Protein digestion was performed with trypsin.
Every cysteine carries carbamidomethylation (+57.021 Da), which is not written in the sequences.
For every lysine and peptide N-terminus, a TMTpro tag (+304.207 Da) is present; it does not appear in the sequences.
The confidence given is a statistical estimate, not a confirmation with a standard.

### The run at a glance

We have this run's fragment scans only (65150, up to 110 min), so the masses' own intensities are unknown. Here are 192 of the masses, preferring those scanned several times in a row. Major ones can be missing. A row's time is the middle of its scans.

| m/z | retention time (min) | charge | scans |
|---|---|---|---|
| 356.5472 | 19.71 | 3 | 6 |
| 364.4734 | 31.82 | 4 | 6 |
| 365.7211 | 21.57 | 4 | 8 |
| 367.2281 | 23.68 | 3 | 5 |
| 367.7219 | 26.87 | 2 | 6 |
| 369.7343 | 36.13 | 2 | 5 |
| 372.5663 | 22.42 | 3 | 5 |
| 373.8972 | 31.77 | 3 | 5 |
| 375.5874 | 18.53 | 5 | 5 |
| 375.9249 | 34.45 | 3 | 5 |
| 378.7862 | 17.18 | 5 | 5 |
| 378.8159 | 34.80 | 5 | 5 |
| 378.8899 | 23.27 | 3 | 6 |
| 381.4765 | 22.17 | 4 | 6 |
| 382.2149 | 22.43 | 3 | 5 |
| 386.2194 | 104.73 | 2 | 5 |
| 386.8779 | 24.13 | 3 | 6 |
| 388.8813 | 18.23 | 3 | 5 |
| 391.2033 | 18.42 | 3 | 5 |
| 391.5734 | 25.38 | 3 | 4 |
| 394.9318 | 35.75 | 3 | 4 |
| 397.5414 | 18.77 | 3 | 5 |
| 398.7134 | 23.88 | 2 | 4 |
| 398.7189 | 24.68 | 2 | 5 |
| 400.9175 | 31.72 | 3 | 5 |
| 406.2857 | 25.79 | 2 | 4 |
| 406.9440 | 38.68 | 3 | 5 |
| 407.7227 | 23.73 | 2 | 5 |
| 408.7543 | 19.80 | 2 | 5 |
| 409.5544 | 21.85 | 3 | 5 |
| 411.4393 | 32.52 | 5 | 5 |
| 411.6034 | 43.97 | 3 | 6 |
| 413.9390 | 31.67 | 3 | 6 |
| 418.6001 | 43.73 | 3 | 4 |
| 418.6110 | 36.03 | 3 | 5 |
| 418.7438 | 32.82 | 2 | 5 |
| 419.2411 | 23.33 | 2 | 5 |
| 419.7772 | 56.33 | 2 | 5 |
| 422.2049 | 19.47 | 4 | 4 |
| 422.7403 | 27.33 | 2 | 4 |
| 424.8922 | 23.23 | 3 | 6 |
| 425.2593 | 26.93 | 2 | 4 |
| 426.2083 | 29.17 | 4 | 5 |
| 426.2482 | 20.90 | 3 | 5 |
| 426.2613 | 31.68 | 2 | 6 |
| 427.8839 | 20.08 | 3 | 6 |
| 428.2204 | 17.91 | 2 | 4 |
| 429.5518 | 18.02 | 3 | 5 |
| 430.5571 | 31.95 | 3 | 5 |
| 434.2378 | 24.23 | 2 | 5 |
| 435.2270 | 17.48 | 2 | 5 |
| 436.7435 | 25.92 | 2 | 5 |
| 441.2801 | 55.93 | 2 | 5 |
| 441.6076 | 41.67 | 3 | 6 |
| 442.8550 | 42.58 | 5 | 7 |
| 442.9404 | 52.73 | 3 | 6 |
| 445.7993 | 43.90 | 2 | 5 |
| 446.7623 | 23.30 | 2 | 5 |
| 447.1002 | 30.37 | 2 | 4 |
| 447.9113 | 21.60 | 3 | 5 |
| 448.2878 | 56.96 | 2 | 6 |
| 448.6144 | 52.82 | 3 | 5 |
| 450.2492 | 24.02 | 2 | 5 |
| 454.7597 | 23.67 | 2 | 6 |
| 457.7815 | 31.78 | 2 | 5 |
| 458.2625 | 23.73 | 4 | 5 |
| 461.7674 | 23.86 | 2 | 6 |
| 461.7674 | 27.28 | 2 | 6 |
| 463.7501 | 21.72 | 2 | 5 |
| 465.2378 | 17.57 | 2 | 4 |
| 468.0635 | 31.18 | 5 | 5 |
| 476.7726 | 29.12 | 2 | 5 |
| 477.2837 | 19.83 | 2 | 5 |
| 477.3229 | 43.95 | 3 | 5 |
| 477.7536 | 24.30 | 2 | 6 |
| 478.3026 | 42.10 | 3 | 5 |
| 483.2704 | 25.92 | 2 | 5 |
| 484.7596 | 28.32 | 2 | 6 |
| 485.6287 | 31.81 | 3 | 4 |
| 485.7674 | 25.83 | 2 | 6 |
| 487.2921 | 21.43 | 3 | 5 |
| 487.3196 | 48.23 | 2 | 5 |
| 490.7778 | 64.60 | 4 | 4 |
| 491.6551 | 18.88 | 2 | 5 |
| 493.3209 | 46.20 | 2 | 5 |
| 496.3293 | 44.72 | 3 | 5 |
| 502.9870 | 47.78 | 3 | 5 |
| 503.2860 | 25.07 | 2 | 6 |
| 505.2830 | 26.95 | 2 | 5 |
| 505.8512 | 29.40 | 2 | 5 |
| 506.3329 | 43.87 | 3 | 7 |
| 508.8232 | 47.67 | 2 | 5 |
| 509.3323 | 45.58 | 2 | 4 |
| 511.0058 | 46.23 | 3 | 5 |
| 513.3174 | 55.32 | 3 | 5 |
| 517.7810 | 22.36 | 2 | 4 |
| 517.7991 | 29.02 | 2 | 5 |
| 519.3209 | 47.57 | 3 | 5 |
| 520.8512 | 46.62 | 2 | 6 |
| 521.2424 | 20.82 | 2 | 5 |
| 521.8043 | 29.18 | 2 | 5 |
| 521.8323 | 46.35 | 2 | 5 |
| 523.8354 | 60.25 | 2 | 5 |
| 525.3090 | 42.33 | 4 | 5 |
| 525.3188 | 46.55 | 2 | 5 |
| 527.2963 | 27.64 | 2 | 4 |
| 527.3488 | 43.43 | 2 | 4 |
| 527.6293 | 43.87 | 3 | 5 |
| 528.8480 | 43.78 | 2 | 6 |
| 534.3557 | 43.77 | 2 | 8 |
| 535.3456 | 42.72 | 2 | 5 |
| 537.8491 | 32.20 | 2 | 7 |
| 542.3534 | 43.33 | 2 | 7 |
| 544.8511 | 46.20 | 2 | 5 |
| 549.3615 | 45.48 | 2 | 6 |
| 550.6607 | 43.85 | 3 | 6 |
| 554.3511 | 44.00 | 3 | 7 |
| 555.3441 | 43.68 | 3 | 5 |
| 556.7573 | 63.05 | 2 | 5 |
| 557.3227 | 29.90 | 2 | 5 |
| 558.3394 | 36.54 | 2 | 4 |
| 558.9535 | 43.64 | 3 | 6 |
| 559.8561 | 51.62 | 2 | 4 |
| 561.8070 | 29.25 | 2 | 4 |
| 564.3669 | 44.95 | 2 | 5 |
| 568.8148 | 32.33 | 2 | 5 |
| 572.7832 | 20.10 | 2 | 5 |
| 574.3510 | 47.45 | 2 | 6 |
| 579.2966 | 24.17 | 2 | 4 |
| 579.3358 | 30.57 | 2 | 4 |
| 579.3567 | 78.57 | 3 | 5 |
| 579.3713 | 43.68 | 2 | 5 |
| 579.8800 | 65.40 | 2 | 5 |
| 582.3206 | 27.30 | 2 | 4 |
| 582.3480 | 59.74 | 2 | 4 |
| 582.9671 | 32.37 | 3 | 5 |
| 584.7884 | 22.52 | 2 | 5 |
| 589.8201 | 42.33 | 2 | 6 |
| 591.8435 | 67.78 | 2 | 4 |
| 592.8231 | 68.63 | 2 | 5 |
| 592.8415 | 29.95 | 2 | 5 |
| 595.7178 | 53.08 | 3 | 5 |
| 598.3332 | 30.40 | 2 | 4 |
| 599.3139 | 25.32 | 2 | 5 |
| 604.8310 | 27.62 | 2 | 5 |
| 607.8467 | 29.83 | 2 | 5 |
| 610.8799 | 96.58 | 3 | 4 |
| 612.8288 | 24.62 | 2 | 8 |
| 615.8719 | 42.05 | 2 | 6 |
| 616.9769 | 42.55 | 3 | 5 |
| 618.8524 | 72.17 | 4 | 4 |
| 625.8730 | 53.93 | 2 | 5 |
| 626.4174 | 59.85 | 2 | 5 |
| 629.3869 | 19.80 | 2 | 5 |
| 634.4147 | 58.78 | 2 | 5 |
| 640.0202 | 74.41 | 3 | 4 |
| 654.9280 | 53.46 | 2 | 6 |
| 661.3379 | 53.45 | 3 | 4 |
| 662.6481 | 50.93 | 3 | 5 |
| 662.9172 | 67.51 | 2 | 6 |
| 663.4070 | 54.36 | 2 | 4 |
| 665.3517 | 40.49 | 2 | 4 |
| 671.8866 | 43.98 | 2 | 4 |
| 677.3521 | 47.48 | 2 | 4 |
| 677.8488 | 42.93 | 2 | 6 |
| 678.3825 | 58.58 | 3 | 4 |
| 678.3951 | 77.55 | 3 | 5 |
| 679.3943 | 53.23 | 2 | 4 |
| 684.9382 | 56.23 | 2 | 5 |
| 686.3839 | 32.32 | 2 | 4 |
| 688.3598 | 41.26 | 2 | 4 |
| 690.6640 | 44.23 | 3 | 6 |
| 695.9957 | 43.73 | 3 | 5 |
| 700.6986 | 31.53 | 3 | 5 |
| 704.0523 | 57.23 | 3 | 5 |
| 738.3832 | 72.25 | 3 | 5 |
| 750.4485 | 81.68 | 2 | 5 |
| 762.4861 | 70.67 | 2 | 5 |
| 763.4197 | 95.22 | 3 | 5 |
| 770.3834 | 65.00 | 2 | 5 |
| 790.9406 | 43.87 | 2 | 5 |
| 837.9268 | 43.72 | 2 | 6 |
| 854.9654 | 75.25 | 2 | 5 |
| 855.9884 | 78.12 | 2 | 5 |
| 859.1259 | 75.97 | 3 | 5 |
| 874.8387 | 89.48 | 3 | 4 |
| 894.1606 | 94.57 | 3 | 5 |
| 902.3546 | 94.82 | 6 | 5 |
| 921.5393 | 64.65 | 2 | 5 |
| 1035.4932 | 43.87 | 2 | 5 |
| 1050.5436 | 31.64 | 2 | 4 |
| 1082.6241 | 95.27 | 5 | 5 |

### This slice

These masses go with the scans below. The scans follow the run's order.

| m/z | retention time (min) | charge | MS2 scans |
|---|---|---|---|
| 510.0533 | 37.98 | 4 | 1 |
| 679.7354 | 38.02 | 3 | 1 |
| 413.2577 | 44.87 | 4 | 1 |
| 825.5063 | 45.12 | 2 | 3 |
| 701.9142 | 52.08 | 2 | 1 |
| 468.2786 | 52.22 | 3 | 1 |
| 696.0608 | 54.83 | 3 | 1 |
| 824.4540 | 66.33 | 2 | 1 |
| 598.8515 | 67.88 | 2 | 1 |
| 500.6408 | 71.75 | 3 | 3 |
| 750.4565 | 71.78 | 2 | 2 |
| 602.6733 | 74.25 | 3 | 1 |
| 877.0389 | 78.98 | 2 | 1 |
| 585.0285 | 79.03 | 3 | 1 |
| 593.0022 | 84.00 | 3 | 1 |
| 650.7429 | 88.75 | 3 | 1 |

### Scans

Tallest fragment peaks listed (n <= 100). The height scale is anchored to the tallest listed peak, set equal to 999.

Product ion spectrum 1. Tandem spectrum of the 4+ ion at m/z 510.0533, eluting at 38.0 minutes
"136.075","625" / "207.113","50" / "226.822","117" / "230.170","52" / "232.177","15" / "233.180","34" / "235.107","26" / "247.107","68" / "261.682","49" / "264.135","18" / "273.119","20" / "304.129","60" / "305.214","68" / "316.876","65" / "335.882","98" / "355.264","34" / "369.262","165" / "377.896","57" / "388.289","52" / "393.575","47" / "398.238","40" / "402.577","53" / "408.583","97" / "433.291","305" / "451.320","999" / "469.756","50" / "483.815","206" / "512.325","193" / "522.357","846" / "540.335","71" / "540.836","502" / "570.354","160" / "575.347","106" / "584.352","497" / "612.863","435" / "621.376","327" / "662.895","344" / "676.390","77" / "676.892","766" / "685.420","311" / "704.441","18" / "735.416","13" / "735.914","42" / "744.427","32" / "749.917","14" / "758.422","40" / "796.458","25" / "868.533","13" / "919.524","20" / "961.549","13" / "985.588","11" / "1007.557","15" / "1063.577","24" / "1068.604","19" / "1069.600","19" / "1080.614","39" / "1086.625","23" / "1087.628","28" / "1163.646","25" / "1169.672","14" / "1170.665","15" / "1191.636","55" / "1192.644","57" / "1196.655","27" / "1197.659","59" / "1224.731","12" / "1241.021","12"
What each peak is:
451.320 → y1 +K
522.357 → y2 +A
261.682 → y2^2
685.420 → y3 +Y
369.262 → b1^2 +K
433.291 → b2^2 +Q
483.815 → b3^2 +T
512.325 → b4^2 +G
540.836 → b5^2 +G
584.352 → b6^2 +S
612.863 → b7^2 +G
676.892 → b8^2 +Q
758.422 → b9^2 +Y
796.458 → y4-17
575.347 → b6-18^2
749.917 → b9-17^2
207.113 → int. YA-28
235.107 → int. YA
273.119 → int. SGQ
136.075 → immonium Y
305.214 → cleaved tag
Proposed peptide: KQTGGSGQYAK
Estimated probability: 0.99

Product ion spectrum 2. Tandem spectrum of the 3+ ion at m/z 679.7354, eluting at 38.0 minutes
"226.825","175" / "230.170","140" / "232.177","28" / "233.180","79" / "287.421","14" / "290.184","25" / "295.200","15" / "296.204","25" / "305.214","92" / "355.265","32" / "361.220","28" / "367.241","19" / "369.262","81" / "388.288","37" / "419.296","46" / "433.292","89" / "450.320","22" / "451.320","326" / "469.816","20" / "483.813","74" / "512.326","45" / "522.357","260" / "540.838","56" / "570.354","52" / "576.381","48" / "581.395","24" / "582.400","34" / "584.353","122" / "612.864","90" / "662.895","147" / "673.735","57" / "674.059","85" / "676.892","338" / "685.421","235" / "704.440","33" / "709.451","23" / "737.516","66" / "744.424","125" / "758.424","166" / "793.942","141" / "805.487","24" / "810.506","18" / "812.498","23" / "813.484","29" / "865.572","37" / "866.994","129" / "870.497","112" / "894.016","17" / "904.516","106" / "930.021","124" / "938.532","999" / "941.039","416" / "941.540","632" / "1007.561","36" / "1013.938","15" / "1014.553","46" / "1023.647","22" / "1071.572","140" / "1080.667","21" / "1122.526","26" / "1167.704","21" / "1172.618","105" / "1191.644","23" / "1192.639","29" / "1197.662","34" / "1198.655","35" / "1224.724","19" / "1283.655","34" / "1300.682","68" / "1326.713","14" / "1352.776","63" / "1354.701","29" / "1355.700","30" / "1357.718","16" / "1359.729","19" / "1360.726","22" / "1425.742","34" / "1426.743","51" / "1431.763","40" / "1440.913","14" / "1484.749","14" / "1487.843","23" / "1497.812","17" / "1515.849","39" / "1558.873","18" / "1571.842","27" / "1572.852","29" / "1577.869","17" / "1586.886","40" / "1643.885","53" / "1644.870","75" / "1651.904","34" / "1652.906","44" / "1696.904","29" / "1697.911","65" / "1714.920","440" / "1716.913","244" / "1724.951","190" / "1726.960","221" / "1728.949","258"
The same neutral mass as scan 1, at another charge and at about the same time. Recurring here: that scan's b5^2, b6^2, b7^2, b8^2, b9^2, y1, y2 and y3.
What each peak is:
451.320 → y1 +K
522.357 → y2 +A
685.421 → y3 +Y
813.484 → y4 +Q
870.497 → y5 +G
1014.553 → y7 +GS
1071.572 → y8 +G
1172.618 → y9 +T
1300.682 → y10 +Q
737.516 → b1 +K
369.262 → b1^2
865.572 → b2 +Q
433.292 → b2^2
483.813 → b3^2 +T
1023.647 → b4 +G
512.326 → b4^2
1080.667 → b5 +G
540.838 → b5^2
1167.704 → b6 +S
584.353 → b6^2
1224.724 → b7 +G
612.864 → b7^2
1352.776 → b8 +Q
676.892 → b8^2
1515.849 → b9 +Y
758.424 → b9^2
1586.886 → b10 +A
793.942 → b10^2
1283.655 → y10-17
1487.843 → a9
673.735 → p-18^3
674.059 → p-17^3
305.214 → cleaved tag
Proposed peptide: KQTGGSGQYAK
Estimated probability: 0.99

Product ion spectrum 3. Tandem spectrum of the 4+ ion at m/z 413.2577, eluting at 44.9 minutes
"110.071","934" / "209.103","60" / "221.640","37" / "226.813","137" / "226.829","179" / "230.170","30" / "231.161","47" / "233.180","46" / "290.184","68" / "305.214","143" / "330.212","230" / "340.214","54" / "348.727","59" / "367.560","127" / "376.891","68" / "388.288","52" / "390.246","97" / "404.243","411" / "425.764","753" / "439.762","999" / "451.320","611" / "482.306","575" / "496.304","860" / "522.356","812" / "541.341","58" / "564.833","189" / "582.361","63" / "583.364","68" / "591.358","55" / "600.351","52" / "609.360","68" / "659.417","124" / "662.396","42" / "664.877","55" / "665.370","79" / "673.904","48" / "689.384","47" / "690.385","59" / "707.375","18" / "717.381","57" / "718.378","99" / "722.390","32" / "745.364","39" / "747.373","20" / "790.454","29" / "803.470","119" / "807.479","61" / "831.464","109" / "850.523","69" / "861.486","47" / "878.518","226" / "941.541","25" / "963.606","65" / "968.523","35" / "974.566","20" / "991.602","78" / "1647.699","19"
What each peak is:
451.320 → y1 +K
522.356 → y2 +A
659.417 → y3 +H
330.212 → y3^2
231.161 → b1^2 +R
340.214 → b3^2 +FA
807.479 → b4 +Q
404.243 → b4^2
878.518 → b5 +A
439.762 → b5^2
991.602 → b6 +I
496.304 → b6^2
564.833 → b7^2 +H
376.891 → b7^3
600.351 → b8^2 +A
591.358 → b2-17
662.396 → b3-17
790.454 → b4-17
861.486 → b5-17
974.566 → b6-17
850.523 → a5
963.606 → a6
209.103 → int. HA
110.071 → immonium H
305.214 → cleaved tag
Proposed peptide: RFAQAIHAK
Estimated probability: 0.99

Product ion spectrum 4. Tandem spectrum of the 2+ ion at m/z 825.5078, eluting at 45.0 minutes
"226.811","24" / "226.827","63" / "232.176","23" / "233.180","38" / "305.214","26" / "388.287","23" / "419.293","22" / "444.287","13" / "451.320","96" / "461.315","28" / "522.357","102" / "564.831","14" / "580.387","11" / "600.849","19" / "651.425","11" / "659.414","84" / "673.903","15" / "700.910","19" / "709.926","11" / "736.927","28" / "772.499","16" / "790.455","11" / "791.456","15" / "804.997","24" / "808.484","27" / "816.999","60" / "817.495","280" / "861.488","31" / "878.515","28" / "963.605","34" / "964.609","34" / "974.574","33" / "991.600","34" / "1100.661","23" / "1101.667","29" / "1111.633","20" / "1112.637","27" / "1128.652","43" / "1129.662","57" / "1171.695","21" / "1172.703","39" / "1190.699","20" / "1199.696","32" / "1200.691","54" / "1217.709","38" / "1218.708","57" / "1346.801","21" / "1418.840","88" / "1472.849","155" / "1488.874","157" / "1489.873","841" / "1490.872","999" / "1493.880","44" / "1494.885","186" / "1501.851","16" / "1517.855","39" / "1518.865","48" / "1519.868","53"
The same neutral mass as scan 3, at another charge and at about the same time. Shared peaks include that scan's b5, b6, b7^2, y1, y2 and y3.
What each peak is:
451.320 → y1 +K
522.357 → y2 +A
659.414 → y3 +H
772.499 → y4 +I
461.315 → b1 +R
878.515 → b5
991.600 → b6 +I
1128.652 → b7 +H
564.831 → b7^2
1199.696 → b8 +A
790.455 → b4-17
861.488 → b5-17
974.574 → b6-17
1111.633 → b7-17
580.387 → a2
651.425 → a3
963.605 → a6
1100.661 → a7
1171.695 → a8
816.999 → p-17^2
305.214 → cleaved tag
964.609 → a6+i
1101.667 → a7+i
1112.637 → b7-17+i
1129.662 → b7+i
Proposed peptide: RFAQAIHAK
Estimated probability: 0.90

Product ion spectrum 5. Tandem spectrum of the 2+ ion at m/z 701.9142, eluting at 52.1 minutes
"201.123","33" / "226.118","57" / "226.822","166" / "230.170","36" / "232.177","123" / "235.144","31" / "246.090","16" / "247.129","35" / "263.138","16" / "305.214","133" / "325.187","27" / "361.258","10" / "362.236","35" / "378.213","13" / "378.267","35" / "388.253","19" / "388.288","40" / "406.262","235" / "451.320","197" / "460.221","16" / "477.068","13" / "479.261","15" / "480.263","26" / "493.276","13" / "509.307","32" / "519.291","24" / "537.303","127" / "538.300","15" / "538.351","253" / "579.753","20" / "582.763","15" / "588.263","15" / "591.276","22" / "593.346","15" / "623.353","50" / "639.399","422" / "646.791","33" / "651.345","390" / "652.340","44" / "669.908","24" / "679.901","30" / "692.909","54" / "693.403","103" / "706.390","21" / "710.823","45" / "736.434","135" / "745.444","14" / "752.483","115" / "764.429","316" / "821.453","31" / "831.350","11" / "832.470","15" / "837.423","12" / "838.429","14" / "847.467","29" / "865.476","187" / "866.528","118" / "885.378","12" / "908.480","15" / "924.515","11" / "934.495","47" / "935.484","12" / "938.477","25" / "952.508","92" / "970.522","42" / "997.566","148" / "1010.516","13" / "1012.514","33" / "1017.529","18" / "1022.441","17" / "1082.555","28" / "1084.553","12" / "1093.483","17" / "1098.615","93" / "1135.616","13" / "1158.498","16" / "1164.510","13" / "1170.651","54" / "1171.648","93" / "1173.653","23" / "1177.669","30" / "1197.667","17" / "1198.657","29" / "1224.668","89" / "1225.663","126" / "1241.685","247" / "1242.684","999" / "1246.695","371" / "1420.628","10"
What each peak is:
451.320 → y1 +K
538.351 → y2 +S
639.399 → y3 +T
752.483 → y4 +I
866.528 → y5 +N
997.566 → y6 +M
406.262 → b1 +T
537.303 → b2 +M
651.345 → b3 +N
764.429 → b4 +I
865.476 → b5 +T
952.508 → b6 +S
519.291 → b2-18
847.467 → b5-18
934.495 → b6-18
935.484 → b6-17
378.267 → a1
509.307 → a2
623.353 → a3
736.434 → a4
924.515 → a6
692.909 → p-18^2
693.403 → p-17^2
246.090 → int. MN
460.221 → int. MNIT
305.214 → cleaved tag
Proposed peptide: TMNITSK
Estimated probability: 0.99

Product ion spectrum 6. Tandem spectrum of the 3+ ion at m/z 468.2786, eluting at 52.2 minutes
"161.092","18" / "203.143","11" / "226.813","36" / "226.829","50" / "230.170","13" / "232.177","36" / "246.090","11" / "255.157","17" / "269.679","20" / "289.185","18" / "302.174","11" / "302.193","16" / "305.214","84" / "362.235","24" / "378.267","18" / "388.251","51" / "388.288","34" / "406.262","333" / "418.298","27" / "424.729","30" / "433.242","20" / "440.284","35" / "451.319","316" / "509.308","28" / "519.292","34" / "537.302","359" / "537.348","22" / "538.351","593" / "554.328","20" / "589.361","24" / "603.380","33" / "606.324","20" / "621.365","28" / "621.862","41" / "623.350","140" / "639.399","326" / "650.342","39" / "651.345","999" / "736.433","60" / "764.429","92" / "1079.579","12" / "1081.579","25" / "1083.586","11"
Same neutral mass as scan 5, in a different charge state and at about the same time. Shared peaks include that scan's b1, b2, b3, b4, y1, y2 and y3.
What each peak is:
451.319 → y1 +K
538.351 → y2 +S
269.679 → y2^2
639.399 → y3 +T
406.262 → b1 +T
537.302 → b2 +M
651.345 → b3 +N
764.429 → b4 +I
519.292 → b2-18
378.267 → a1
509.308 → a2
623.350 → a3
736.433 → a4
246.090 → int. MN
305.214 → cleaved tag
Proposed peptide: TMNITSK
Estimated probability: 0.99

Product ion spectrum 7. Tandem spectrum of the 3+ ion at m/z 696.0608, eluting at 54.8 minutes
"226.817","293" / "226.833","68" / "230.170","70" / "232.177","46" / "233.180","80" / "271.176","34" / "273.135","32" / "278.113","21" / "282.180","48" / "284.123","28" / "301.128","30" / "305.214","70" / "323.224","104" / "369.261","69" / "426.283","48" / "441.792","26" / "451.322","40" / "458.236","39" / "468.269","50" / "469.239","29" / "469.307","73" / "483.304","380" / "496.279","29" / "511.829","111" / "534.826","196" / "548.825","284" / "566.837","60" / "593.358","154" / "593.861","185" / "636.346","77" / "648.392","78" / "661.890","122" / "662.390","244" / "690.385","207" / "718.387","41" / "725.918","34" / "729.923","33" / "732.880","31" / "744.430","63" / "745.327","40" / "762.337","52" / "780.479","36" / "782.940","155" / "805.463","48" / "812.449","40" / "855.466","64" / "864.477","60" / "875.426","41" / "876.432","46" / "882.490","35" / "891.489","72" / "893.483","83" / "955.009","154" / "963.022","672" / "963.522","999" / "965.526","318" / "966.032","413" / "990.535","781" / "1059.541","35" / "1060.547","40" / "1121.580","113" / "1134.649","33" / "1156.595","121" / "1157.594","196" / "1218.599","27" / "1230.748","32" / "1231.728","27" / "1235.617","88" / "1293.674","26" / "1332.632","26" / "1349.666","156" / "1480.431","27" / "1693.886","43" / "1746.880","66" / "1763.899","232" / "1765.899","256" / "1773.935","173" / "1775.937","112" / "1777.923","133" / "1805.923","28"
What each peak is:
636.346 → y5
893.483 → y8 +GTV
990.535 → y9 +P
1121.580 → y10 +M
1235.617 → y11 +N
1349.666 → y12 +N
369.261 → b1^2 +K
426.283 → b2^2 +N
483.304 → b3^2 +N
548.825 → b4^2 +M
725.918 → b8^2
782.940 → b9^2 +N
864.477 → b10^2 +Y
271.176 → y2-17
718.387 → y6-17
1218.599 → y11-17
1332.632 → y12-17
855.466 → b10-18^2
690.385 → p-17^3
469.239 → int. PGTVN
305.214 → cleaved tag
Proposed peptide: KNNMPGTVNYALR
Estimated probability: 0.99

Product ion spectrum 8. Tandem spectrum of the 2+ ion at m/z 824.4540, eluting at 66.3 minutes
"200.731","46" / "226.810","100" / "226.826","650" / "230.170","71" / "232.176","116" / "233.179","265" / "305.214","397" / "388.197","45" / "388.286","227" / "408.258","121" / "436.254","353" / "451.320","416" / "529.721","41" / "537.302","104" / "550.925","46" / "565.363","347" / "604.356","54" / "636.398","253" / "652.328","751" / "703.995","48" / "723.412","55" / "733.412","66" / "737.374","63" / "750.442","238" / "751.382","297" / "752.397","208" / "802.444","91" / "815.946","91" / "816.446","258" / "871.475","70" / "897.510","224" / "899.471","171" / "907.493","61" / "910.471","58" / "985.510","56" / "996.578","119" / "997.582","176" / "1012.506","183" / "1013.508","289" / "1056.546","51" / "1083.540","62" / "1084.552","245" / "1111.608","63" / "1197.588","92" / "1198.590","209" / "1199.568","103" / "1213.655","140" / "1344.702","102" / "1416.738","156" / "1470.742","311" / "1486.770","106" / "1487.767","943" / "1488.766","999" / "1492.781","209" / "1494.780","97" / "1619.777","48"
What each peak is:
451.320 → y1 +K
565.363 → y2 +N
636.398 → y3 +A
750.442 → y4 +N
897.510 → y5 +F
996.578 → y6 +V
1111.608 → y7 +D
436.254 → b1 +M
537.302 → b2 +T
652.328 → b3 +D
1012.506 → b6 +VFN
1083.540 → b7 +A
1197.588 → b8 +N
733.412 → y4-17
408.258 → a1
815.946 → p-17^2
305.214 → cleaved tag
Proposed peptide: MTDVFNANK
Estimated probability: 0.99

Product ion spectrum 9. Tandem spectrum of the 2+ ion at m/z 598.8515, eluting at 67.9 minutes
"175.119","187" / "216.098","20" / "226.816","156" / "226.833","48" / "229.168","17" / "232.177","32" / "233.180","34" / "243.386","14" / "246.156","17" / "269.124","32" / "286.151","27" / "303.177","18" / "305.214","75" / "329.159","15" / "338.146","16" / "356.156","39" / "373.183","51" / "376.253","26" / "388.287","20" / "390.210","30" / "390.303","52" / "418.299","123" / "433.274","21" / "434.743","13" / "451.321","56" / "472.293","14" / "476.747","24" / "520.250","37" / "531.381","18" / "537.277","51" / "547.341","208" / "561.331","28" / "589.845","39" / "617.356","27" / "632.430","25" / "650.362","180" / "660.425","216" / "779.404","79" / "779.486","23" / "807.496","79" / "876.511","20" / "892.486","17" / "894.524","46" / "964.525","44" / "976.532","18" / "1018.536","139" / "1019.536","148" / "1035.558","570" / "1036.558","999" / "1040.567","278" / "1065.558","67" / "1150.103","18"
What each peak is:
175.119 → y1 +R
303.177 → y2 +Q
390.210 → y3 +S
537.277 → y4 +F
650.362 → y5 +I
779.404 → y6 +E
418.299 → b1 +I
547.341 → b2 +E
660.425 → b3 +I
807.496 → b4 +F
894.524 → b5 +S
286.151 → y2-17
373.183 → y3-17
520.250 → y4-17
876.511 → b5-18
390.303 → a1
632.430 → a3
589.845 → p-18^2
305.214 → cleaved tag
Proposed peptide: IEIFSQR
Estimated probability: 0.99

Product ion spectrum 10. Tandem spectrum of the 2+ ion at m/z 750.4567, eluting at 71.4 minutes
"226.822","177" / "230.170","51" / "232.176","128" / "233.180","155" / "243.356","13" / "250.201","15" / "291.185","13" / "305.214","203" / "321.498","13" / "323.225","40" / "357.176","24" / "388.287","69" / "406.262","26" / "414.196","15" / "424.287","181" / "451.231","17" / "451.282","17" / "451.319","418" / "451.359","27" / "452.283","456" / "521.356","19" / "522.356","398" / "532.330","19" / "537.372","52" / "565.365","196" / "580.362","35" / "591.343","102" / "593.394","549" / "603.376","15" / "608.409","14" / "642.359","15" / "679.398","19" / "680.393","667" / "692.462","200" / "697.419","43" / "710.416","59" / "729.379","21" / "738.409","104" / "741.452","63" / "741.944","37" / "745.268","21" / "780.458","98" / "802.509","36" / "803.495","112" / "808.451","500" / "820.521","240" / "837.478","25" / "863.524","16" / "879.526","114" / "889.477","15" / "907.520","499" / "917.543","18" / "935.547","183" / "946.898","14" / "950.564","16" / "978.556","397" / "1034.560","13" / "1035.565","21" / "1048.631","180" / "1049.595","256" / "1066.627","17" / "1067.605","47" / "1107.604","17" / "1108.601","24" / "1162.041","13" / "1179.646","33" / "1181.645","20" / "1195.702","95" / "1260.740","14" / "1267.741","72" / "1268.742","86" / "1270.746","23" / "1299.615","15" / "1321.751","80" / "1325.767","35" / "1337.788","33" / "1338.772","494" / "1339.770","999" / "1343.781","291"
What each peak is:
451.319 → y1 +K
522.356 → y2 +A
593.394 → y3 +A
692.462 → y4 +V
820.521 → y5 +Q
935.547 → y6 +D
1048.631 → y7 +L
452.283 → b1 +F
565.365 → b2 +L
680.393 → b3 +D
808.451 → b4 +Q
907.520 → b5 +V
978.556 → b6 +A
1049.595 → b7 +A
803.495 → y5-17
917.543 → y6-18
424.287 → a1
537.372 → a2
780.458 → a4
879.526 → a5
950.564 → a6
741.452 → p-18^2
741.944 → p-17^2
357.176 → int. LDQ
414.196 → int. DQVA
305.214 → cleaved tag
Proposed peptide: FLDQVAAK
Estimated probability: 0.99

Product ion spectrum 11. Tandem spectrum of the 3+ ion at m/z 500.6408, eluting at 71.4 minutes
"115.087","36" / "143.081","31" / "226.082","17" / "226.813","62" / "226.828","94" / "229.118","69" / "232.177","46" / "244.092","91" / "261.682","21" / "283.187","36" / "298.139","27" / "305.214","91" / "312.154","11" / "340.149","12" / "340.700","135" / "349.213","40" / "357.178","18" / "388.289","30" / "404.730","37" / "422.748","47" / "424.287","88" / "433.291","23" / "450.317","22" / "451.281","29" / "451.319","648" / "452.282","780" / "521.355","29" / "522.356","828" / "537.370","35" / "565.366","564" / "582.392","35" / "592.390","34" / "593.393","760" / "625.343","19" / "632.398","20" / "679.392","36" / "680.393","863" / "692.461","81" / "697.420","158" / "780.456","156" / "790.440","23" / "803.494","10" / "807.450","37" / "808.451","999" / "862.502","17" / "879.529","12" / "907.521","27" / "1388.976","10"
The same neutral mass as scan 10, in a different charge state and at about the same time. Recurring here: that scan's b2, b3, b4, b5, y1, y2, y3 and y4.
What each peak is:
451.319 → y1 +K
522.356 → y2 +A
261.682 → y2^2
593.393 → y3 +A
692.461 → y4 +V
452.282 → b1 +F
565.366 → b2 +L
680.393 → b3 +D
808.451 → b4 +Q
907.521 → b5 +V
803.494 → y5-17
790.440 → b4-18
424.287 → a1
537.370 → a2
780.456 → a4
879.529 → a5
115.087 → int. AA-28
143.081 → int. AA
229.118 → int. LD
244.092 → int. DQ
357.178 → int. LDQ
305.214 → cleaved tag
Proposed peptide: FLDQVAAK
Estimated probability: 0.99

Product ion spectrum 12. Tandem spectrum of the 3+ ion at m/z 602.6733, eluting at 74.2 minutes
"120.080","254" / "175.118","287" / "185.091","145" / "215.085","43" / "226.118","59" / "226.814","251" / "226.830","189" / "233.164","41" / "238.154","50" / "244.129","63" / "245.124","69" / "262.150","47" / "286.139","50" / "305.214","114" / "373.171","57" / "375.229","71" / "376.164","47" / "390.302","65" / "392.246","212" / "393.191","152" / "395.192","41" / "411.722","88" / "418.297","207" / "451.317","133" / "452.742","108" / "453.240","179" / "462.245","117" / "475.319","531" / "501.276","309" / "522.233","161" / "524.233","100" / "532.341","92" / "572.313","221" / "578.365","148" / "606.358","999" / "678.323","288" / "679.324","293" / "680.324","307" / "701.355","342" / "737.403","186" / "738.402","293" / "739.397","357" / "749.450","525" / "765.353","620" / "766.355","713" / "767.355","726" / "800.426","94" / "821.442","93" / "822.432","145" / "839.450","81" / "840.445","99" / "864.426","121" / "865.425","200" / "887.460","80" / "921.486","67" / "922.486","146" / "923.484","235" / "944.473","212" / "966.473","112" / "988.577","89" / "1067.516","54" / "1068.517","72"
What each peak is:
175.118 → y1 +R
501.276 → y5
572.313 → y6 +A
701.355 → y7 +Q(deam)
800.426 → y8 +V
887.460 → y9 +S
944.473 → y10 +G
392.246 → b1 +S
749.450 → b4 +PIF
988.577 → b7-18
226.118 → int. APG
244.129 → int. GSV
373.171 → int. GSVQ(deam)
120.080 → immonium F
305.214 → cleaved tag
Proposed peptide: SPIFLGSVQ(deam)APGATR
Estimated probability: 0.99

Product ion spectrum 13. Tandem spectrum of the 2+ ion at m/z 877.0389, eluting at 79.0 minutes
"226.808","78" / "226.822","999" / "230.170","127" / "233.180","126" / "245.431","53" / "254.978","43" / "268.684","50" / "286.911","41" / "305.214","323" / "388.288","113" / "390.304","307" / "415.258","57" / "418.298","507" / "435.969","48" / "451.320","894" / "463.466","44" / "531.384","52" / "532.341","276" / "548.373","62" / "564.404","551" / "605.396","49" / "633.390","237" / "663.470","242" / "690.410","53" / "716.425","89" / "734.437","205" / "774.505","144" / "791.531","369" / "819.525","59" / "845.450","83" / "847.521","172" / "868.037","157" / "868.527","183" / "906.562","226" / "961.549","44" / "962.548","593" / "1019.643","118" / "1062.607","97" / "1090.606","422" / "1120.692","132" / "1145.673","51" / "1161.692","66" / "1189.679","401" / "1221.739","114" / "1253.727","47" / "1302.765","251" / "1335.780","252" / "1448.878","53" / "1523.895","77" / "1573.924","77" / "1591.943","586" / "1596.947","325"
What each peak is:
451.320 → y1 +K
564.404 → y2 +L
663.470 → y3 +V
791.531 → y4 +Q
906.562 → y5 +D
1019.643 → y6 +L
1120.692 → y7 +T
1221.739 → y8 +T
1335.780 → y9 +N
418.298 → b1 +I
532.341 → b2 +N
633.390 → b3 +T
734.437 → b4 +T
847.521 → b5 +L
962.548 → b6 +D
1090.606 → b7 +Q
1189.679 → b8 +V
1302.765 → b9 +L
774.505 → y4-17
716.425 → b4-18
390.304 → a1
605.396 → a3
819.525 → a5
1062.607 → a7
868.037 → p-18^2
868.527 → p-17^2
305.214 → cleaved tag
Proposed peptide: INTTLDQVLK
Estimated probability: 0.99

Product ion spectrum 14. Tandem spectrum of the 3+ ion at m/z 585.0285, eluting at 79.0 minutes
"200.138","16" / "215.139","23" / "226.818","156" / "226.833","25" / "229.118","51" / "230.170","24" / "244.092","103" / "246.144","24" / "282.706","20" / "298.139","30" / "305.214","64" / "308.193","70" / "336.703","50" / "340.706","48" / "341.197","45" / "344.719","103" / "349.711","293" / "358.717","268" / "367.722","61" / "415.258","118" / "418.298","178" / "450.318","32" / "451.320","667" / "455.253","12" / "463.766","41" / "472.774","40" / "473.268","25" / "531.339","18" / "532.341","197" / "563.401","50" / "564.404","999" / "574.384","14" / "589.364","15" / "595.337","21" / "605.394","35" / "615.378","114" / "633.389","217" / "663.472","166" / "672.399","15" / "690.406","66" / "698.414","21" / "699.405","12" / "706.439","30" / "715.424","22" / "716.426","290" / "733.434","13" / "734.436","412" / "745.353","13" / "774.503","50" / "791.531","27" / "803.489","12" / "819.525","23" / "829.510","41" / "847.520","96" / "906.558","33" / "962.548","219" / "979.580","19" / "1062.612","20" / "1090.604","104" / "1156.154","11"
The same neutral mass as scan 13, in a different charge state and at about the same time. The peaks in common include that scan's b5, b6, b7, y1, y2, y3, y4 and y5.
What each peak is:
451.320 → y1 +K
564.404 → y2 +L
282.706 → y2^2
663.472 → y3 +V
791.531 → y4 +Q
906.558 → y5 +D
418.298 → b1 +I
532.341 → b2 +N
633.389 → b3 +T
734.436 → b4 +T
847.520 → b5 +L
962.548 → b6 +D
1090.604 → b7 +Q
774.503 → y4-17
615.378 → b3-18
716.426 → b4-18
829.510 → b5-18
605.394 → a3
706.439 → a4
819.525 → a5
1062.612 → a7
215.139 → int. TL
229.118 → int. LD
244.092 → int. DQ
305.214 → cleaved tag
Proposed peptide: INTTLDQVLK
Estimated probability: 0.99

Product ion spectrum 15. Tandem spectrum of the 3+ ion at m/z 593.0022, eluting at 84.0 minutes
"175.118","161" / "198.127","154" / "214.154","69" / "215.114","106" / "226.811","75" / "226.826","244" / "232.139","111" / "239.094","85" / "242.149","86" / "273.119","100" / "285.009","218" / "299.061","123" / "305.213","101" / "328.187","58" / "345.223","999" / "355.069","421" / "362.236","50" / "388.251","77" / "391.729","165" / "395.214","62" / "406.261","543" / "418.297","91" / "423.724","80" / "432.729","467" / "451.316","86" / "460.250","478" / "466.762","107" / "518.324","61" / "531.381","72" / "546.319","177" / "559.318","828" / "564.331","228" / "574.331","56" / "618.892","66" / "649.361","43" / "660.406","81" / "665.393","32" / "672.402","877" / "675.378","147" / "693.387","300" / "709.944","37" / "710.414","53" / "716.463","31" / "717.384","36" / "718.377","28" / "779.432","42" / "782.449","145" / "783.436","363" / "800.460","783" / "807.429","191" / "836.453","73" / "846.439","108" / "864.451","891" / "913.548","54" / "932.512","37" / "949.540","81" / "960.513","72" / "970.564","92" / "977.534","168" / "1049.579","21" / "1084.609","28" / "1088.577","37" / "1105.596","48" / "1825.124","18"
What each peak is:
175.118 → y1 +R
232.139 → y2 +G
345.223 → y3 +L
460.250 → y4 +D
559.318 → y5 +V
672.402 → y6 +L
800.460 → y7 +Q
913.548 → y8 +L
970.564 → y9 +G
1084.609 → y10 +N
406.261 → b1 +T
693.387 → b3 +WT
807.429 → b4 +N
864.451 → b5 +G
977.534 → b6 +L
1105.596 → b7 +Q
215.114 → y2-17
782.449 → y7-18
783.436 → y7-17
391.729 → y7-18^2
574.331 → b2-18
675.378 → b3-18
846.439 → b5-18
960.513 → b6-17
665.393 → a3
779.432 → a4
836.453 → a5
949.540 → a6
214.154 → int. LQ-28
242.149 → int. LQ
273.119 → int. TNG
328.187 → int. LVD
305.213 → cleaved tag
Proposed peptide: TWTNGLQLVDLGR
Estimated probability: 0.99

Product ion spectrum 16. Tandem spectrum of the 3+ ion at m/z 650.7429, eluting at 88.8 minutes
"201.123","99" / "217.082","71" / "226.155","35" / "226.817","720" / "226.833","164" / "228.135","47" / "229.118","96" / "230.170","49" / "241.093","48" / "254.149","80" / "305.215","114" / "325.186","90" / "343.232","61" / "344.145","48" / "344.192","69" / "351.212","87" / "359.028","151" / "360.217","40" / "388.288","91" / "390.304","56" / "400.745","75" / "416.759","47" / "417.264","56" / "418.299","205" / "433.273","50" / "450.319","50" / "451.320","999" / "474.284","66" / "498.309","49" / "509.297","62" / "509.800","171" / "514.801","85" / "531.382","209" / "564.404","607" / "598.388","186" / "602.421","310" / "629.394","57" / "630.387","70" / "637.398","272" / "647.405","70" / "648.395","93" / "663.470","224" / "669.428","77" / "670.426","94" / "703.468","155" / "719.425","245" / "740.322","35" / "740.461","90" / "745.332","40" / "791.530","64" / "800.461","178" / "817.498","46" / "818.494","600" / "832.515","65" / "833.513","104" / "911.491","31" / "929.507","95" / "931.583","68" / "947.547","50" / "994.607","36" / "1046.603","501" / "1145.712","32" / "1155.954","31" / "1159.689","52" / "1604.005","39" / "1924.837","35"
What each peak is:
451.320 → y1 +K
564.404 → y2 +L
663.470 → y3 +V
791.530 → y4 +Q
418.299 → b1 +L
531.382 → b2 +L
602.421 → b3 +A
703.468 → b4 +T
818.494 → b5 +D
931.583 → b6 +I
1046.603 → b7 +D
1159.689 → b8 +L
390.304 → a1
201.123 → int. DI-28
217.082 → int. TD
228.135 → int. QV
229.118 → int. DI
344.145 → int. DID
305.215 → cleaved tag
Proposed peptide: LLATDIDLQVLK
Estimated probability: 0.99
Likely also present: LETALNAAESLGGAPGVAAFK, 4+, precursor 649.62. Ions: y2 598.388, y3 669.428, b4 719.425, y4 740.461, b5 832.515

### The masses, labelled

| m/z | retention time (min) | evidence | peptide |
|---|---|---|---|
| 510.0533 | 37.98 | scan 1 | KQTGGSGQYAK |
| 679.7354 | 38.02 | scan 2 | KQTGGSGQYAK |
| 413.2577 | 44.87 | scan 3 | RFAQAIHAK |
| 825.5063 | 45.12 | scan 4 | RFAQAIHAK |
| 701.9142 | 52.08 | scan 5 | TMNITSK |
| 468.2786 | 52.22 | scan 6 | TMNITSK |
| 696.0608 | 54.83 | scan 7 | KNNMPGTVNYALR |
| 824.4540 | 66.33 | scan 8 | MTDVFNANK |
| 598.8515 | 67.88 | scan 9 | IEIFSQR |
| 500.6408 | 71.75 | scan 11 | FLDQVAAK |
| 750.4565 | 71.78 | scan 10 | FLDQVAAK |
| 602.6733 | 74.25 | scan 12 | SPIFLGSVQ(deam)APGATR |
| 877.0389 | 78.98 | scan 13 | INTTLDQVLK |
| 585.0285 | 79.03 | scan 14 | INTTLDQVLK |
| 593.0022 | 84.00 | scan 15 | TWTNGLQLVDLGR |
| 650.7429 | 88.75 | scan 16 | LLATDIDLQVLK |